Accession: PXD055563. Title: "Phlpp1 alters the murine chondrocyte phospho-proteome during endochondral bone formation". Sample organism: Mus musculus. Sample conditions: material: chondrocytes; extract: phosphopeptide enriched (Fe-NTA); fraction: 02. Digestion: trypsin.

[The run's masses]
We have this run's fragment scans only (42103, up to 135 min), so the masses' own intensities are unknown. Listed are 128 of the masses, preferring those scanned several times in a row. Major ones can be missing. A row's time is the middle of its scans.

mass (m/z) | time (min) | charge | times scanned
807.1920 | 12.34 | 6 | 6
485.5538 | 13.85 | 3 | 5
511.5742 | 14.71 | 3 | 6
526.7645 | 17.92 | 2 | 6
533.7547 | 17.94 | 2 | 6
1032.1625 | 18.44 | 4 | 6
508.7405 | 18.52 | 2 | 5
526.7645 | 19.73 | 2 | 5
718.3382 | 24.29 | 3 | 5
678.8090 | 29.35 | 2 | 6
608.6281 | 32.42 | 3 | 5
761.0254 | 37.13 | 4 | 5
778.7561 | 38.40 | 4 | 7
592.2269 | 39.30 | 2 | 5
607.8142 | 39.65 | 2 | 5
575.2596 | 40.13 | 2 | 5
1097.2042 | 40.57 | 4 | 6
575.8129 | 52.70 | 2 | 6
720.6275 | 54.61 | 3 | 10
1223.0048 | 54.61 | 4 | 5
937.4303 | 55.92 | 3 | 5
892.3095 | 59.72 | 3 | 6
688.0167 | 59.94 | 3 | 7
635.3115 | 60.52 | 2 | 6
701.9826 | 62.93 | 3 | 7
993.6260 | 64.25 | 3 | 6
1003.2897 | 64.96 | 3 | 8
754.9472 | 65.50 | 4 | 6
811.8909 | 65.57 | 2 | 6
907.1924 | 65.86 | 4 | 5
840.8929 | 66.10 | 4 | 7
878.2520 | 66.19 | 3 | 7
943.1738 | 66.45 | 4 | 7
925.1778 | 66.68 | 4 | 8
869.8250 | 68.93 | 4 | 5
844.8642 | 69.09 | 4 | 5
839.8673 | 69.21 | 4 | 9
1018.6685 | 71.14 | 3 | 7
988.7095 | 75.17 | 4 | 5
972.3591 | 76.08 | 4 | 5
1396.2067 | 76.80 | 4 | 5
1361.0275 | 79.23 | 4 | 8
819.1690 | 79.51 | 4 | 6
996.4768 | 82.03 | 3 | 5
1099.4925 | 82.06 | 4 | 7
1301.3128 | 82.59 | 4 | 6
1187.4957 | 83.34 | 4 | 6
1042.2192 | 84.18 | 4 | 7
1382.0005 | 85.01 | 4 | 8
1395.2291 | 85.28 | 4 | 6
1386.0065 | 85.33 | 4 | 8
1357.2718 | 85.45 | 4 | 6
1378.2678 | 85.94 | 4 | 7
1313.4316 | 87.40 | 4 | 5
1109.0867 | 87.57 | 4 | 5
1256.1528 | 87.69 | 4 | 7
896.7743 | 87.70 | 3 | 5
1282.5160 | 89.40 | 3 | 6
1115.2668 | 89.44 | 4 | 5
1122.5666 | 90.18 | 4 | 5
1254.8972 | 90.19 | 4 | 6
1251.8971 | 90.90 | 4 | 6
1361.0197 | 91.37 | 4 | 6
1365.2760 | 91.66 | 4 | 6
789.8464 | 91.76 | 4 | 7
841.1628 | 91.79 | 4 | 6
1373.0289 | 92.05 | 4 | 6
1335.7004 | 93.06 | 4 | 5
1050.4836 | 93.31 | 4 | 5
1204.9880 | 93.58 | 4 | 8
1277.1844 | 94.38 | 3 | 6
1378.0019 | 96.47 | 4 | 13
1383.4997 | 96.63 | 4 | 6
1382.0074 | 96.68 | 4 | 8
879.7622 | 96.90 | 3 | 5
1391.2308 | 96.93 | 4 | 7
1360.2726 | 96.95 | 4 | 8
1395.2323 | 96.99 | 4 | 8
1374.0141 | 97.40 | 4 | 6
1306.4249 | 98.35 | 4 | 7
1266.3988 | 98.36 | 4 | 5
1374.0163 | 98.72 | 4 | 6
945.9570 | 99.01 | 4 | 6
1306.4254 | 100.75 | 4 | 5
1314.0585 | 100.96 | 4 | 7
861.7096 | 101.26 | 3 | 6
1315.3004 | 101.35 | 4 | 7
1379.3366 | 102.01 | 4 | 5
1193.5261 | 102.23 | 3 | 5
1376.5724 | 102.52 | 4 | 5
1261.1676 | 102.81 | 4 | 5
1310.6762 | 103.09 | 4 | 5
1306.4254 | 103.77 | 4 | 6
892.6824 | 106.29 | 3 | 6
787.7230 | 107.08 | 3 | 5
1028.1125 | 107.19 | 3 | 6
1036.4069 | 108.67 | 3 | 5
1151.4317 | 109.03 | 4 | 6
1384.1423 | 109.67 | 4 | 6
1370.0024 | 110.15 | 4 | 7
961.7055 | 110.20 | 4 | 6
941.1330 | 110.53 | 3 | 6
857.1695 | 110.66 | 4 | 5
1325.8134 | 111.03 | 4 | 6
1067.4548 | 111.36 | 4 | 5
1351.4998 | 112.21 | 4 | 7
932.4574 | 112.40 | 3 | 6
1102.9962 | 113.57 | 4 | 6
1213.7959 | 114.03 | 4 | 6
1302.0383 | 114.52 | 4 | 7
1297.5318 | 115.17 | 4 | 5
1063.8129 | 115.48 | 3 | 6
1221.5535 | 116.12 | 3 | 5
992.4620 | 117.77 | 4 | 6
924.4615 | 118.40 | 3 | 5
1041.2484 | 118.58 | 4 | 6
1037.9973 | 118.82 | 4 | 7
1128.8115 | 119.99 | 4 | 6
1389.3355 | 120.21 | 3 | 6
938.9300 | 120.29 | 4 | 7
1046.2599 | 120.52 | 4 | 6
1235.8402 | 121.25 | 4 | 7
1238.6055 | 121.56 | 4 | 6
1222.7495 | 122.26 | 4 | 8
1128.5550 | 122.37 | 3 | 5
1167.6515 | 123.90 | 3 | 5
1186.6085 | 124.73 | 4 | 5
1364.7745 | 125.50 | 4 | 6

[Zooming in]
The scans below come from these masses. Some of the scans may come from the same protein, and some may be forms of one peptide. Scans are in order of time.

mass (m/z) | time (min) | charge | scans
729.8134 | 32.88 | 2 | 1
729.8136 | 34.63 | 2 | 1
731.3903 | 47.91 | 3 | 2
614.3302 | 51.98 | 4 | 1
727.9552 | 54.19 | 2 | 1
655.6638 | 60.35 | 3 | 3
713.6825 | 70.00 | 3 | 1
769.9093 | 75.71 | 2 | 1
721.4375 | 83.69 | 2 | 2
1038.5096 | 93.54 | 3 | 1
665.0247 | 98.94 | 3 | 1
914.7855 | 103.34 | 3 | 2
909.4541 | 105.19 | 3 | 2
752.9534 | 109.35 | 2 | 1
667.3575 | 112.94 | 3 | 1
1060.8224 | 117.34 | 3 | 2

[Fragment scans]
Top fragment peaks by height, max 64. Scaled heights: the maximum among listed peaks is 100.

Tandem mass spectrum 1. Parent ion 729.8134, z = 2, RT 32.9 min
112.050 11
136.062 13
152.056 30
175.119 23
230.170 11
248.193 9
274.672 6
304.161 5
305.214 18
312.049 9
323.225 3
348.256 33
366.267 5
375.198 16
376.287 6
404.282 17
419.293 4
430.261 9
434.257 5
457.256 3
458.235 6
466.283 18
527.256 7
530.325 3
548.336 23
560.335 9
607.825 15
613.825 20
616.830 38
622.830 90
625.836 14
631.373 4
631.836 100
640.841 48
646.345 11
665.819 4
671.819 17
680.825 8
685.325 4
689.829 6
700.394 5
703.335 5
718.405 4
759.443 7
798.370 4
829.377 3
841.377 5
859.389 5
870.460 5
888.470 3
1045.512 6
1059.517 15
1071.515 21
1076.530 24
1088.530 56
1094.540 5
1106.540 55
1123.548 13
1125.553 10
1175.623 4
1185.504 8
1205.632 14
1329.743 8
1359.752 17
Match: (+304.21)-VSS(+79.97)ASST(+79.97)AER
Confidence: 0.60
Could also be: (+304.21)-VS(+79.97)SASST(+79.97)AER, 0.20; something else, 0.20
Identified fragments for the leading candidate:
- 175.119: y1
- 305.214: tag ion
- 404.282: b1
- 375.198: y3
- 560.335: b3-H3PO4
- 680.825: parent-H3PO4 2+
- 376.287: a1
- 458.235: y4-H3PO4
- 304.161: y2
- 703.335: y7-H3PO4
- 631.373: b4-H3PO4
- 798.370: b5-H2O
- 718.405: b5-H3PO4

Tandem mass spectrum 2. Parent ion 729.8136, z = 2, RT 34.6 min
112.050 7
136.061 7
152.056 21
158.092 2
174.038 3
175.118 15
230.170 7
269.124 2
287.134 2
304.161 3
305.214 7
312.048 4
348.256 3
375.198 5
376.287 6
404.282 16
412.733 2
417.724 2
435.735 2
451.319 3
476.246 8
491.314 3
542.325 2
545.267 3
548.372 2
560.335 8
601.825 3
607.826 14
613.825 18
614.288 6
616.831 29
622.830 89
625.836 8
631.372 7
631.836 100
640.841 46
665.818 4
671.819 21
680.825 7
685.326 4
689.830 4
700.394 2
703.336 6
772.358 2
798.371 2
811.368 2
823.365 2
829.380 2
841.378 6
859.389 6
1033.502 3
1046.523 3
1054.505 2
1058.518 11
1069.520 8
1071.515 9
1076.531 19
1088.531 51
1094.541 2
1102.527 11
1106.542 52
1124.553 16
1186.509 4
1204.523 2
Match: (+304.21)-VSS(+79.97)AS(+79.97)STAER
Confidence: 0.50
Could also be: (+304.21)-VSS(+79.97)ASS(+79.97)TAER, 0.40; something else, 0.10
Identified fragments for the leading candidate:
- 404.282: b1
- 175.118: y1
- 560.335: b3-H3PO4
- 476.246: y4
- 680.825: parent-H3PO4 2+
- 305.214: tag ion
- 631.372: b4-H3PO4
- 376.287: a1
- 703.336: y7-H3PO4
- 375.198: y3
- 491.314: b2
- 545.267: y5-H2O
- 304.161: y2
- 287.134: y2-NH3
- 158.092: y1-NH3
- 798.371: b5-H3PO4

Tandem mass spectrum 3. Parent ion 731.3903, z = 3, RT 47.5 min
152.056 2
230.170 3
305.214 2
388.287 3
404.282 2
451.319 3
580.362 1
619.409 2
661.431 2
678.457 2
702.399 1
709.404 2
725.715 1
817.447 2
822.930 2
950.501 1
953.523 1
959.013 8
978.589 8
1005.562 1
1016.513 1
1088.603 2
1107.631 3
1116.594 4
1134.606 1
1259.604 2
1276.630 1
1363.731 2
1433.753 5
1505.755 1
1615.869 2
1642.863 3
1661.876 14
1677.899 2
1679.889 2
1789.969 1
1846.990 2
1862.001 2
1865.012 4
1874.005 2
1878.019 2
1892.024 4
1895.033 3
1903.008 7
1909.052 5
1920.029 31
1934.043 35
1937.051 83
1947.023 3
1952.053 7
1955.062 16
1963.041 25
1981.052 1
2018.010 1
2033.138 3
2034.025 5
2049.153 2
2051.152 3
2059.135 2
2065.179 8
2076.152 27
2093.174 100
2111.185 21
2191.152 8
Match: (+304.21)-VTRS(+79.97)QEELREEK(+304.21)
Confidence: 0.90
Identified fragments:
- 978.589: y5
- 1433.753: y9-H3PO4
- 1116.594: b7-H3PO4
- 1107.631: y6
- 451.319: y1
- 305.214: tag ion
- 404.282: b1
- 709.404: y3
- 661.431: b3
- 725.715: parent-NH3 3+
- 580.362: y2

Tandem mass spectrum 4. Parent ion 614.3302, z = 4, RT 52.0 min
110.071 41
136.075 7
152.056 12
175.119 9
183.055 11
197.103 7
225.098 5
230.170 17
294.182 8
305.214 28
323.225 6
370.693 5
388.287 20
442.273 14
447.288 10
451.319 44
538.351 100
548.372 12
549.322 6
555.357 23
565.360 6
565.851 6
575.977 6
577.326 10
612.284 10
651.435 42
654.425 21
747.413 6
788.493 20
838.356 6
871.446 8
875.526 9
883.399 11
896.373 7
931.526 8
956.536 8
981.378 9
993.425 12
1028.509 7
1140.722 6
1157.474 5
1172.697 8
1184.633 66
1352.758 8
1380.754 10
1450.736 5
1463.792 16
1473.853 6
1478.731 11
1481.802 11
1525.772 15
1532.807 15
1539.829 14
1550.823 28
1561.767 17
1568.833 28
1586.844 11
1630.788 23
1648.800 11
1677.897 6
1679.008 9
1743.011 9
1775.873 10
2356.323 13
Match: (+304.21)-SANPTRPSS(+79.97)PVTSHISK(+304.21)
Confidence: 0.75
Could also be: (+304.21)-SANPTRPS(+79.97)SPVTSHISK(+304.21), 0.20
Identified fragments for the leading candidate:
- 538.351: y2
- 1184.633: b9-H3PO4
- 451.319: y1
- 651.435: y3
- 110.071: imm H
- 305.214: tag ion
- 1568.833: b13-H3PO4
- 788.493: y4
- 1561.767: b12-H2O
- 1478.731: b11
- 1481.802: b12-H3PO4
- 1648.800: b13-H2O
- 1380.754: b11-H3PO4
- 577.326: b3
- 875.526: y5
- 931.526: b6
- 1172.697: y8
- 197.103: SH-CO internal
- 1450.736: a11
- 225.098: SH internal

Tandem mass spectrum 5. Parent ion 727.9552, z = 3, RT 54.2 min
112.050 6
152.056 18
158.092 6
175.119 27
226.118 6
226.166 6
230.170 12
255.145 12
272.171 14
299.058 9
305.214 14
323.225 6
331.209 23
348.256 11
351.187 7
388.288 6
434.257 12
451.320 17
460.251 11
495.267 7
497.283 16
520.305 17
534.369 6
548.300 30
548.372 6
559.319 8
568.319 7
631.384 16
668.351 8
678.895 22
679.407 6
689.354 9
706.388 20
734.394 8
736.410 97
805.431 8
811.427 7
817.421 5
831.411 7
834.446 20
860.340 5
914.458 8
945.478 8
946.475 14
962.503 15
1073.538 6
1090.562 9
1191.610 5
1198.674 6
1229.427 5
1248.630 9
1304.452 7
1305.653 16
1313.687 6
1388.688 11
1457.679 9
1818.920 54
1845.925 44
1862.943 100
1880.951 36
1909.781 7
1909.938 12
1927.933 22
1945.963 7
Match: unassigned

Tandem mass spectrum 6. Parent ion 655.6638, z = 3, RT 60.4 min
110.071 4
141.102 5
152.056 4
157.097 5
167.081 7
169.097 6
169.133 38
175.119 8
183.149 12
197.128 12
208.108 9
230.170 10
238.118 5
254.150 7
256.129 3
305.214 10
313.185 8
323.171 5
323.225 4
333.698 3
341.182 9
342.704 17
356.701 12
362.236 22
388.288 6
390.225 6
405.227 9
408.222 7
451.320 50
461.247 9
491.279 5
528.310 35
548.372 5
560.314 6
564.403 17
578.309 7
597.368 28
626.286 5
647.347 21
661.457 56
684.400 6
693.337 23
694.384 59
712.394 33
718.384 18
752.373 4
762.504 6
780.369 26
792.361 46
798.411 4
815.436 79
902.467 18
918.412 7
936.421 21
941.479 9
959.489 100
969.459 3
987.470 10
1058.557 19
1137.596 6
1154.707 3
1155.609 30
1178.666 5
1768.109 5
Match: (+304.21)-GPS(+79.97)PSPVGSPASVAQSR
Confidence: 0.99
Identified fragments:
- 959.489: y10
- 815.436: y8
- 792.361: b5-H2O
- 169.133: PV-CO internal
- 528.310: b3-H3PO4
- 712.394: b5-H3PO4
- 1155.609: y12
- 362.236: b1
- 647.347: y6
- 1058.557: y11
- 902.467: y9
- 718.384: y7
- 197.128: PV internal
- 305.214: tag ion
- 461.247: y4
- 941.479: y10-H2O
- 341.182: SPVG internal
- 175.119: y1
- 254.150: PVG internal
- 578.309: y12 2+
- 408.222: y8 2+
- 169.097: PA internal
- 1137.596: y12-H2O
- 560.314: y5
- 238.118: SPA-H2O internal
- 626.286: b3
- 157.097: VG internal
- 141.102: PA-CO internal
- 798.411: y8-NH3
- 256.129: SPA internal

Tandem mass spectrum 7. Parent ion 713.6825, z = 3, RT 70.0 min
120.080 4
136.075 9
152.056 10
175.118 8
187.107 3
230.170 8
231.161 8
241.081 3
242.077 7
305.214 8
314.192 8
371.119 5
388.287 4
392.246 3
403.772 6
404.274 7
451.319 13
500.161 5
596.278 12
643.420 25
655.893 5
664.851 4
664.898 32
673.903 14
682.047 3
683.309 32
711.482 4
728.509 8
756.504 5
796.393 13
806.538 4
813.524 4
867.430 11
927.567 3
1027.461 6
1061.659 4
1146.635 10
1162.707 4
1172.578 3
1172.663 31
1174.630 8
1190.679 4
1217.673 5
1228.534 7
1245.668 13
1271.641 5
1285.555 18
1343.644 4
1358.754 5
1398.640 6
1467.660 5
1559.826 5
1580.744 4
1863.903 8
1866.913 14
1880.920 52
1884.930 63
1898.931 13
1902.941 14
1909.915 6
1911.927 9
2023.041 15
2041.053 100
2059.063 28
Match: (+304.21)-RIS(+79.97)IGGGSC(+57.02)AISGGYGSR
Confidence: 0.99
Identified fragments:
- 683.309: y7
- 643.420: b3-H3PO4
- 1285.555: y14
- 796.393: y8
- 1245.668: b10-H3PO4
- 596.278: y6
- 867.430: y9
- 136.075: imm Y
- 175.118: y1
- 231.161: b1 2+
- 1174.630: b9-H3PO4
- 305.214: tag ion
- 1228.534: y13
- 1027.461: y10
- 1398.640: y15
- 1559.826: b14-H3PO4
- 1358.754: b11-H3PO4
- 1467.660: y16-H3PO4
- 756.504: b4-H3PO4
- 1580.744: y17-H3PO4
- 1343.644: b10
- 813.524: b5-H3PO4
- 927.567: b7-H3PO4

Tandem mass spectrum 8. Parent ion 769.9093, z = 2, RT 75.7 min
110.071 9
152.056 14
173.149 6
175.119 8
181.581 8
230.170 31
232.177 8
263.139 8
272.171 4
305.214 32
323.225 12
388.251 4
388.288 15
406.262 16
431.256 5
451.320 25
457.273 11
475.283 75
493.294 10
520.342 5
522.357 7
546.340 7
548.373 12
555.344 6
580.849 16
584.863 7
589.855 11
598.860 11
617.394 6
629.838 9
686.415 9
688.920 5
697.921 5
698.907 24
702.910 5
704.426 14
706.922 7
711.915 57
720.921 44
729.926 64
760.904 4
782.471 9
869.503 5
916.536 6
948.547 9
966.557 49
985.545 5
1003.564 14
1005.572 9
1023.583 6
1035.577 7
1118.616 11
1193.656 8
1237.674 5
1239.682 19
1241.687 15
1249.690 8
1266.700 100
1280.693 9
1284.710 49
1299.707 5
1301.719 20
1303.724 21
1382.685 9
Match: (+304.21)-TS(+79.97)PSK(+304.21)SPF
Confidence: 0.98
Identified fragments:
- 475.283: b2-H3PO4
- 966.557: y6
- 720.921: parent-H3PO4 2+
- 305.214: tag ion
- 406.262: b1
- 704.426: PSK(+304.21)S internal
- 589.855: b6-H3PO4 2+
- 948.547: y6-H2O
- 782.471: y4
- 629.838: b6-H2O 2+
- 263.139: y2
- 1035.577: y7-H3PO4
- 546.340: b5-H3PO4 2+
- 617.394: PSK(+304.21) internal
- 869.503: y5
- 760.904: parent-H2O 2+

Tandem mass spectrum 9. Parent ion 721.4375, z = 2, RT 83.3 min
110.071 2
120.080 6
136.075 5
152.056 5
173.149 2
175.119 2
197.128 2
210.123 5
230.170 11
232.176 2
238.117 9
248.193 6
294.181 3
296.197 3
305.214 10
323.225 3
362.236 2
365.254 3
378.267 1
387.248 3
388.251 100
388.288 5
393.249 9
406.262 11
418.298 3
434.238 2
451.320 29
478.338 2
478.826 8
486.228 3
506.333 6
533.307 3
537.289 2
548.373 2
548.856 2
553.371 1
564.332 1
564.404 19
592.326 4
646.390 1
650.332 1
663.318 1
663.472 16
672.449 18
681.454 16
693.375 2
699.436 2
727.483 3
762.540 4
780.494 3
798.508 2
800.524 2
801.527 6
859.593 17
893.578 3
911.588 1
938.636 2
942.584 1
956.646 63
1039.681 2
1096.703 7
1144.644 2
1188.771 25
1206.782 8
Match: (+304.21)-T(+79.97)PPVVIK(+304.21)
Confidence: 0.99
Identified fragments:
- 956.646: y6
- 451.320: y1
- 564.404: y2
- 672.449: parent-H3PO4 2+
- 859.593: y5
- 663.472: y3
- 305.214: tag ion
- 393.249: PPVV internal
- 478.826: y6 2+
- 506.333: PPVVI internal
- 762.540: y4
- 780.494: b5-H3PO4
- 294.181: PPV internal
- 296.197: PVV internal
- 893.578: b6-H3PO4
- 486.228: b1

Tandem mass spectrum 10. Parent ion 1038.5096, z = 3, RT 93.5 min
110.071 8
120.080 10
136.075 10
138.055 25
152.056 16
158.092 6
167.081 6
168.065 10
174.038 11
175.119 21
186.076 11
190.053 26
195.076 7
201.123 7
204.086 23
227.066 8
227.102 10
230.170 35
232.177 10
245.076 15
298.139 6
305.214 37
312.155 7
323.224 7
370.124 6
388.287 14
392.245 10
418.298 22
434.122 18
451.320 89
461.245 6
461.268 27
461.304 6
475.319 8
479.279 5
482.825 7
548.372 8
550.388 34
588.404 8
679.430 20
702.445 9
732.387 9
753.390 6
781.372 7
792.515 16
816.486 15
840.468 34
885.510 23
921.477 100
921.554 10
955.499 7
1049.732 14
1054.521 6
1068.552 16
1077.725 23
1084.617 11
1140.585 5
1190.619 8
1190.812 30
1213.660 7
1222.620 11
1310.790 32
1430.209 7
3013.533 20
Match: (+304.21)-SSPK(+304.21)SS(+79.97)DS(+79.97)DLQEYELEVK(+304.21)
Confidence: 0.25
Could also be: (+304.21)-SSPK(+304.21)S(+79.97)S(+79.97)DSDLQEYELEVK(+304.21), 0.20; (+304.21)-SSPK(+304.21)S(+79.97)SDS(+79.97)DLQEYELEVK(+304.21), 0.20; (+304.21)-SS(+79.97)PK(+304.21)SS(+79.97)DSDLQEYELEVK(+304.21), 0.10; something else, 0.25
Identified fragments for the leading candidate:
- 451.320: y1
- 305.214: tag ion
- 550.388: y2
- 461.268: b2-H2O
- 679.430: y3
- 792.515: y4
- 1084.617: y6
- 392.245: b1
- 136.075: imm Y
- 921.554: y5
- 1213.660: y7
- 781.372: b9-H3PO4 2+
- 479.279: b2

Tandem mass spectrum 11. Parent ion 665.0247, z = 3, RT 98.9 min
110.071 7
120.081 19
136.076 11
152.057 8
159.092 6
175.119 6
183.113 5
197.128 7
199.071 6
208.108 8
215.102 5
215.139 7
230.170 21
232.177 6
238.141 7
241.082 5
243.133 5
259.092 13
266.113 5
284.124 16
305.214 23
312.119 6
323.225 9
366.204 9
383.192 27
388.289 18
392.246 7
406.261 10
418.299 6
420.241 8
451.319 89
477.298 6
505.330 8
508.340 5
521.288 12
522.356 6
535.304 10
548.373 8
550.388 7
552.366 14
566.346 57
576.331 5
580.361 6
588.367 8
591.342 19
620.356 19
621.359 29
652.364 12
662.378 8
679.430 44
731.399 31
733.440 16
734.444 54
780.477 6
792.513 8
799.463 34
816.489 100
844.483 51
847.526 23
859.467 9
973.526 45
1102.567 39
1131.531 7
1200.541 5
Match: (+304.21)-TANAS(+79.97)LEEIIDK(+304.21) as its M+1 isotope
Confidence: 0.99
Identified fragments:
- 451.319: y1
- 566.346: y2
- 844.483: b6-H3PO4
- 973.526: b7-H3PO4
- 679.430: y3
- 1102.567: b8-H3PO4
- 731.399: b5-H3PO4
- 305.214: tag ion
- 591.342: b3
- 406.261: b1
- 662.378: b4
- 792.513: y4
- 477.298: b2
- 1200.541: b8

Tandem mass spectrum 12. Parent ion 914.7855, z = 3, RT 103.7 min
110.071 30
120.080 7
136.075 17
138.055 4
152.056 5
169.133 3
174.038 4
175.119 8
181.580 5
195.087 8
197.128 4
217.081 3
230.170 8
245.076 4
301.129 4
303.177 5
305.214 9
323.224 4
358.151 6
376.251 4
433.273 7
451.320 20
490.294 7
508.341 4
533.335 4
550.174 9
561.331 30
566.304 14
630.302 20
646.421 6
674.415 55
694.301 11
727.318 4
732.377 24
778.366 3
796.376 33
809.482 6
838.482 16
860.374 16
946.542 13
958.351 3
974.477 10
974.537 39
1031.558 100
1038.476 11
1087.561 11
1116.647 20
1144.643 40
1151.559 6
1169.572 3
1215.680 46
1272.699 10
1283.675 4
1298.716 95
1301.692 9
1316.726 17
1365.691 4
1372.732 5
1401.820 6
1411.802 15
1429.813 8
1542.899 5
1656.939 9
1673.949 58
Match: (+304.21)-QGAIYHGLATLLNQPS(+79.97)PM(+15.99)M(+15.99)QR
Confidence: 0.99
Identified fragments:
- 1031.558: b7
- 1298.716: b10-H2O
- 674.415: b4
- 1215.680: b9
- 1144.643: b8
- 974.537: b6
- 561.331: b3
- 110.071: imm H
- 1116.647: a8
- 630.302: y5-CH4SO
- 1316.726: b10
- 136.075: imm Y
- 860.374: y7-H3PO4
- 1411.802: b11-H2O
- 946.542: a6
- 694.301: y5
- 1656.939: b13
- 305.214: tag ion
- 175.119: y1
- 195.087: HG internal
- 1429.813: b11
- 433.273: b1
- 490.294: b2
- 1401.820: a11
- 646.421: a4
- 358.151: YHG internal
- 1542.899: b12
- 303.177: y2
- 533.335: a3
- 301.129: YH internal
- 958.351: y7

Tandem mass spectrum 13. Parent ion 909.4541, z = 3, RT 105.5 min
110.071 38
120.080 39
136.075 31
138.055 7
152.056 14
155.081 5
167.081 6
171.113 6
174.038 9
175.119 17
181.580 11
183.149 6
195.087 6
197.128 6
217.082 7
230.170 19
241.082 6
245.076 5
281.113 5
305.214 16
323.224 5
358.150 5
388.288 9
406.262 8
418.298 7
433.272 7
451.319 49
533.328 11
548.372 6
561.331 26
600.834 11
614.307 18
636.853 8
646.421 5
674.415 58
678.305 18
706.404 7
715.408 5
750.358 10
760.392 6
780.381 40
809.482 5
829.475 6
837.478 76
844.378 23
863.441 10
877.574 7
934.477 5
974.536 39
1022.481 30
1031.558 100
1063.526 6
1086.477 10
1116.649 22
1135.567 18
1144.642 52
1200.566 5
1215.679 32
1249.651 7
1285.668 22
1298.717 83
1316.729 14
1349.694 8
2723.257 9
Against scan 12, this peptide measures about 15.99 Da lighter. The peaks in common include scan 12's b3, b4, b6, b7, b8, b9, b10 and y1. Moved by the same mass: scan 12's y5 to 678.305.
Match: (+304.21)-QGAIYHGLATLLNQPS(+79.97)PMM(+15.99)QR
Confidence: 0.50
Could also be: (+304.21)-QGAIYHGLATLLNQPS(+79.97)PM(+15.99)MQR, 0.45
Identified fragments for the leading candidate:
- 1031.558: b7
- 1298.717: b10-H2O
- 837.478: b5
- 674.415: b4
- 1144.642: b8
- 974.536: b6
- 110.071: imm H
- 1215.679: b9
- 136.075: imm Y
- 561.331: b3
- 844.378: y7-H3PO4
- 1116.649: a8
- 678.305: y5
- 614.307: y5-CH4SO
- 175.119: y1
- 305.214: tag ion
- 1316.729: b10
- 1086.477: y9-H3PO4
- 433.272: b1
- 706.404: b11-H2O 2+
- 195.087: HG internal
- 171.113: GL internal
- 715.408: b11 2+
- 809.482: a5
- 358.150: YHG internal
- 646.421: a4

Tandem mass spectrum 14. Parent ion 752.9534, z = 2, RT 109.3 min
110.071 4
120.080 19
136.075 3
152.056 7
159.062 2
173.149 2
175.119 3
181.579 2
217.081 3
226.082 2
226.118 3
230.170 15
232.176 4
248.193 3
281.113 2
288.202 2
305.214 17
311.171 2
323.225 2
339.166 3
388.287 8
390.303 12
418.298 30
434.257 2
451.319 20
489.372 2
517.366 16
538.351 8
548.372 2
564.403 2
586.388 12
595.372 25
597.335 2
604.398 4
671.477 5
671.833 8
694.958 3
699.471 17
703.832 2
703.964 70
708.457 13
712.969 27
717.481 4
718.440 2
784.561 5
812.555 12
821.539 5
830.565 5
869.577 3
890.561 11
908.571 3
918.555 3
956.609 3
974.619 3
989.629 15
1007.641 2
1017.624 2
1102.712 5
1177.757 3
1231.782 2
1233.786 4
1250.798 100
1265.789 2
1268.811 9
Match: (+304.21)-LVS(+79.97)LIGSK(+304.21)
Confidence: 0.99
Identified fragments:
- 703.964: parent-H3PO4 2+
- 418.298: b1
- 595.372: y3
- 451.319: y1
- 699.471: b4-H3PO4
- 305.214: tag ion
- 517.366: b2
- 989.629: y7-H3PO4
- 708.457: y4
- 586.388: b3-H3PO4
- 812.555: b5-H3PO4
- 390.303: a1
- 890.561: y6-H3PO4
- 538.351: y2
- 821.539: y5
- 956.609: b7-H3PO4
- 869.577: b6-H3PO4
- 489.372: a2

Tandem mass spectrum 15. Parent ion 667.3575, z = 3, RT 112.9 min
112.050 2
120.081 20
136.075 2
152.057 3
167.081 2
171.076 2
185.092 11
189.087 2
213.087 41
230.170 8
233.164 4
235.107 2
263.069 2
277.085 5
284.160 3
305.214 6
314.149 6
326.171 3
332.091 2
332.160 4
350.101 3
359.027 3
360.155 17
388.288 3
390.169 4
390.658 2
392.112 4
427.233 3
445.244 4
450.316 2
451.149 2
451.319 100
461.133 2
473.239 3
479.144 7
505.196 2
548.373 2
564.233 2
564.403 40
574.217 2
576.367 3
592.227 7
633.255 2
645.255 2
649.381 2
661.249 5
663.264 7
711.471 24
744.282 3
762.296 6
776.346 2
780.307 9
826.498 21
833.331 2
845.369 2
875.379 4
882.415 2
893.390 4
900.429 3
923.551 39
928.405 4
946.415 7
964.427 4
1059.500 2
Match: TSISDM(+15.99)ELALPDFLK(+304.21)
Confidence: 0.99
Identified fragments:
- 451.319: y1
- 213.087: PD internal
- 564.403: y2
- 923.551: y5
- 711.471: y3
- 826.498: y4
- 120.081: imm F
- 360.155: PDF internal
- 185.092: PD-CO internal
- 780.307: b7
- 479.144: SDM(+15.99)E internal
- 946.415: b9-H2O
- 762.296: b7-H2O
- 305.214: tag ion
- 277.085: M(+15.99)E internal
- 390.169: M(+15.99)EL internal
- 392.112: DM(+15.99)E internal
- 964.427: b9
- 893.390: b8
- 875.379: b8-H2O
- 326.171: LPD internal
- 473.239: LPDF internal
- 350.101: SDM(+15.99) internal
- 900.429: b9-CH4SO
- 284.160: b3-H2O
- 505.196: DM(+15.99)EL internal
- 263.069: DM(+15.99) internal
- 633.255: b6-H2O
- 1059.500: b10-H2O
- 189.087: b2
- 332.091: SDM(+15.99)-H2O internal
- 171.076: b2-H2O

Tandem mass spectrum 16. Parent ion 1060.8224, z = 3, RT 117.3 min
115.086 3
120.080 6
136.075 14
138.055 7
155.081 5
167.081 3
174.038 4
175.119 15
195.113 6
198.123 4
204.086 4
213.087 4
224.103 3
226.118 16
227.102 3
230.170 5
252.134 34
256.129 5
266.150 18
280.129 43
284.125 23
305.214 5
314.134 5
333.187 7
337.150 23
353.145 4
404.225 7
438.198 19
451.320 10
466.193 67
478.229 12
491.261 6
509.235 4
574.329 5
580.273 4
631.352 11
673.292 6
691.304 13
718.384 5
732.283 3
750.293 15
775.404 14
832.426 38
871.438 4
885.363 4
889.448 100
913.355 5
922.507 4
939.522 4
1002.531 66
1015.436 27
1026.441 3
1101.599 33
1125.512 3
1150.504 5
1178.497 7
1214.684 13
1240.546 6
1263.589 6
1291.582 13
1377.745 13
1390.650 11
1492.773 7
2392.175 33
Match: (+42.01)-AS(+79.97)PGEPQPPAPDTSSFDYLVIGGGSGGLASAR
Confidence: 0.99
Identified fragments:
- 889.448: y11
- 466.193: b5-H3PO4
- 1002.531: y12
- 280.129: b3-H3PO4
- 832.426: y10
- 1101.599: y13
- 2392.175: y25
- 284.125: PGE internal
- 337.150: b4-H3PO4
- 266.150: PPA internal
- 226.118: PQ internal
- 175.119: y1
- 775.404: y9
- 136.075: imm Y
- 1377.745: y15
- 691.304: b7-H3PO4
- 1214.684: y14
- 478.229: PPAPD internal
- 631.352: y7
- 333.187: y3
- 1492.773: y16
- 404.225: y4
- 120.080: imm F
- 195.113: PP internal
- 491.261: PQPPA internal
- 718.384: y8
- 314.134: PDT internal
- 574.329: y6
- 155.081: PG internal
- 509.235: PGEPQ internal
- 871.438: y11-H2O
- 213.087: PD internal
- 198.123: PQ-CO internal
- 227.102: EP internal

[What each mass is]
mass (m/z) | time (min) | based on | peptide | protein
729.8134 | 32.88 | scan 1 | (+304.21)-VSS(+79.97)ASST(+79.97)AER (uncertain) | Afdn, if the peptide is right
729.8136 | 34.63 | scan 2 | (+304.21)-VSS(+79.97)AS(+79.97)STAER (site uncertain) | Afdn
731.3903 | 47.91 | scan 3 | (+304.21)-VTRS(+79.97)QEELREEK(+304.21) | Afdn
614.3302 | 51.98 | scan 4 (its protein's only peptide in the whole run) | (+304.21)-SANPTRPSS(+79.97)PVTSHISK(+304.21) (site uncertain) | Bap1 (rests on one peptide)
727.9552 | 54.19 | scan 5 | not assigned | -
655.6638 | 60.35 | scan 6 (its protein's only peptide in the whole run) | (+304.21)-GPS(+79.97)PSPVGSPASVAQSR | Arid1a (rests on one peptide)
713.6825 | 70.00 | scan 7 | (+304.21)-RIS(+79.97)IGGGSC(+57.02)AISGGYGSR | KRT6A of Homo sapiens (or a close relative), a contaminant
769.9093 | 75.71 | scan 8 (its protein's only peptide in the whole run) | (+304.21)-TS(+79.97)PSK(+304.21)SPF | Arid1a (rests on one peptide)
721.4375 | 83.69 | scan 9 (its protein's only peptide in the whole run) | (+304.21)-T(+79.97)PPVVIK(+304.21) | Syap1 (rests on one peptide)
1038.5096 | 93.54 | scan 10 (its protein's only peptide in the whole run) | (+304.21)-SSPK(+304.21)SS(+79.97)DS(+79.97)DLQEYELEVK(+304.21) (only a guess) | Fndc3b, if the peptide is right (rests on one peptide)
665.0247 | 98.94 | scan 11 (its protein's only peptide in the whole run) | (+304.21)-TANAS(+79.97)LEEIIDK(+304.21) as its M+1 isotope | Vps13c (rests on one peptide)
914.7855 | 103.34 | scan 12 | (+304.21)-QGAIYHGLATLLNQPS(+79.97)PM(+15.99)M(+15.99)QR | Afdn
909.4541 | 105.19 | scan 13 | (+304.21)-QGAIYHGLATLLNQPS(+79.97)PMM(+15.99)QR (site uncertain) | Afdn
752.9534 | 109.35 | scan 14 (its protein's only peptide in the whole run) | (+304.21)-LVS(+79.97)LIGSK(+304.21) | Psma1 (rests on one peptide)
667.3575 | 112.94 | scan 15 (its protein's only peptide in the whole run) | TSISDM(+15.99)ELALPDFLK(+304.21) | Crtap (rests on one peptide)
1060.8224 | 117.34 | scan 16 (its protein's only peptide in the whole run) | (+42.01)-AS(+79.97)PGEPQPPAPDTSSFDYLVIGGGSGGLASAR | Gsr (rests on one peptide)

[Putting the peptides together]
- Scans 2, 3, 12 and 13: 3 peptides of Afadin (Afdn, Q9QZQ1). These scans cover residues 560-569, 1092-1112 and 1272-1283 of its 1820 residues. Scan 1 may belong here too.
- Scans 6 and 8: 2 peptides of AT-rich interactive domain-containing protein 1A (Arid1a, A2BH40). These scans cover residues 695-711 and 1600-1607 of its 2283 residues.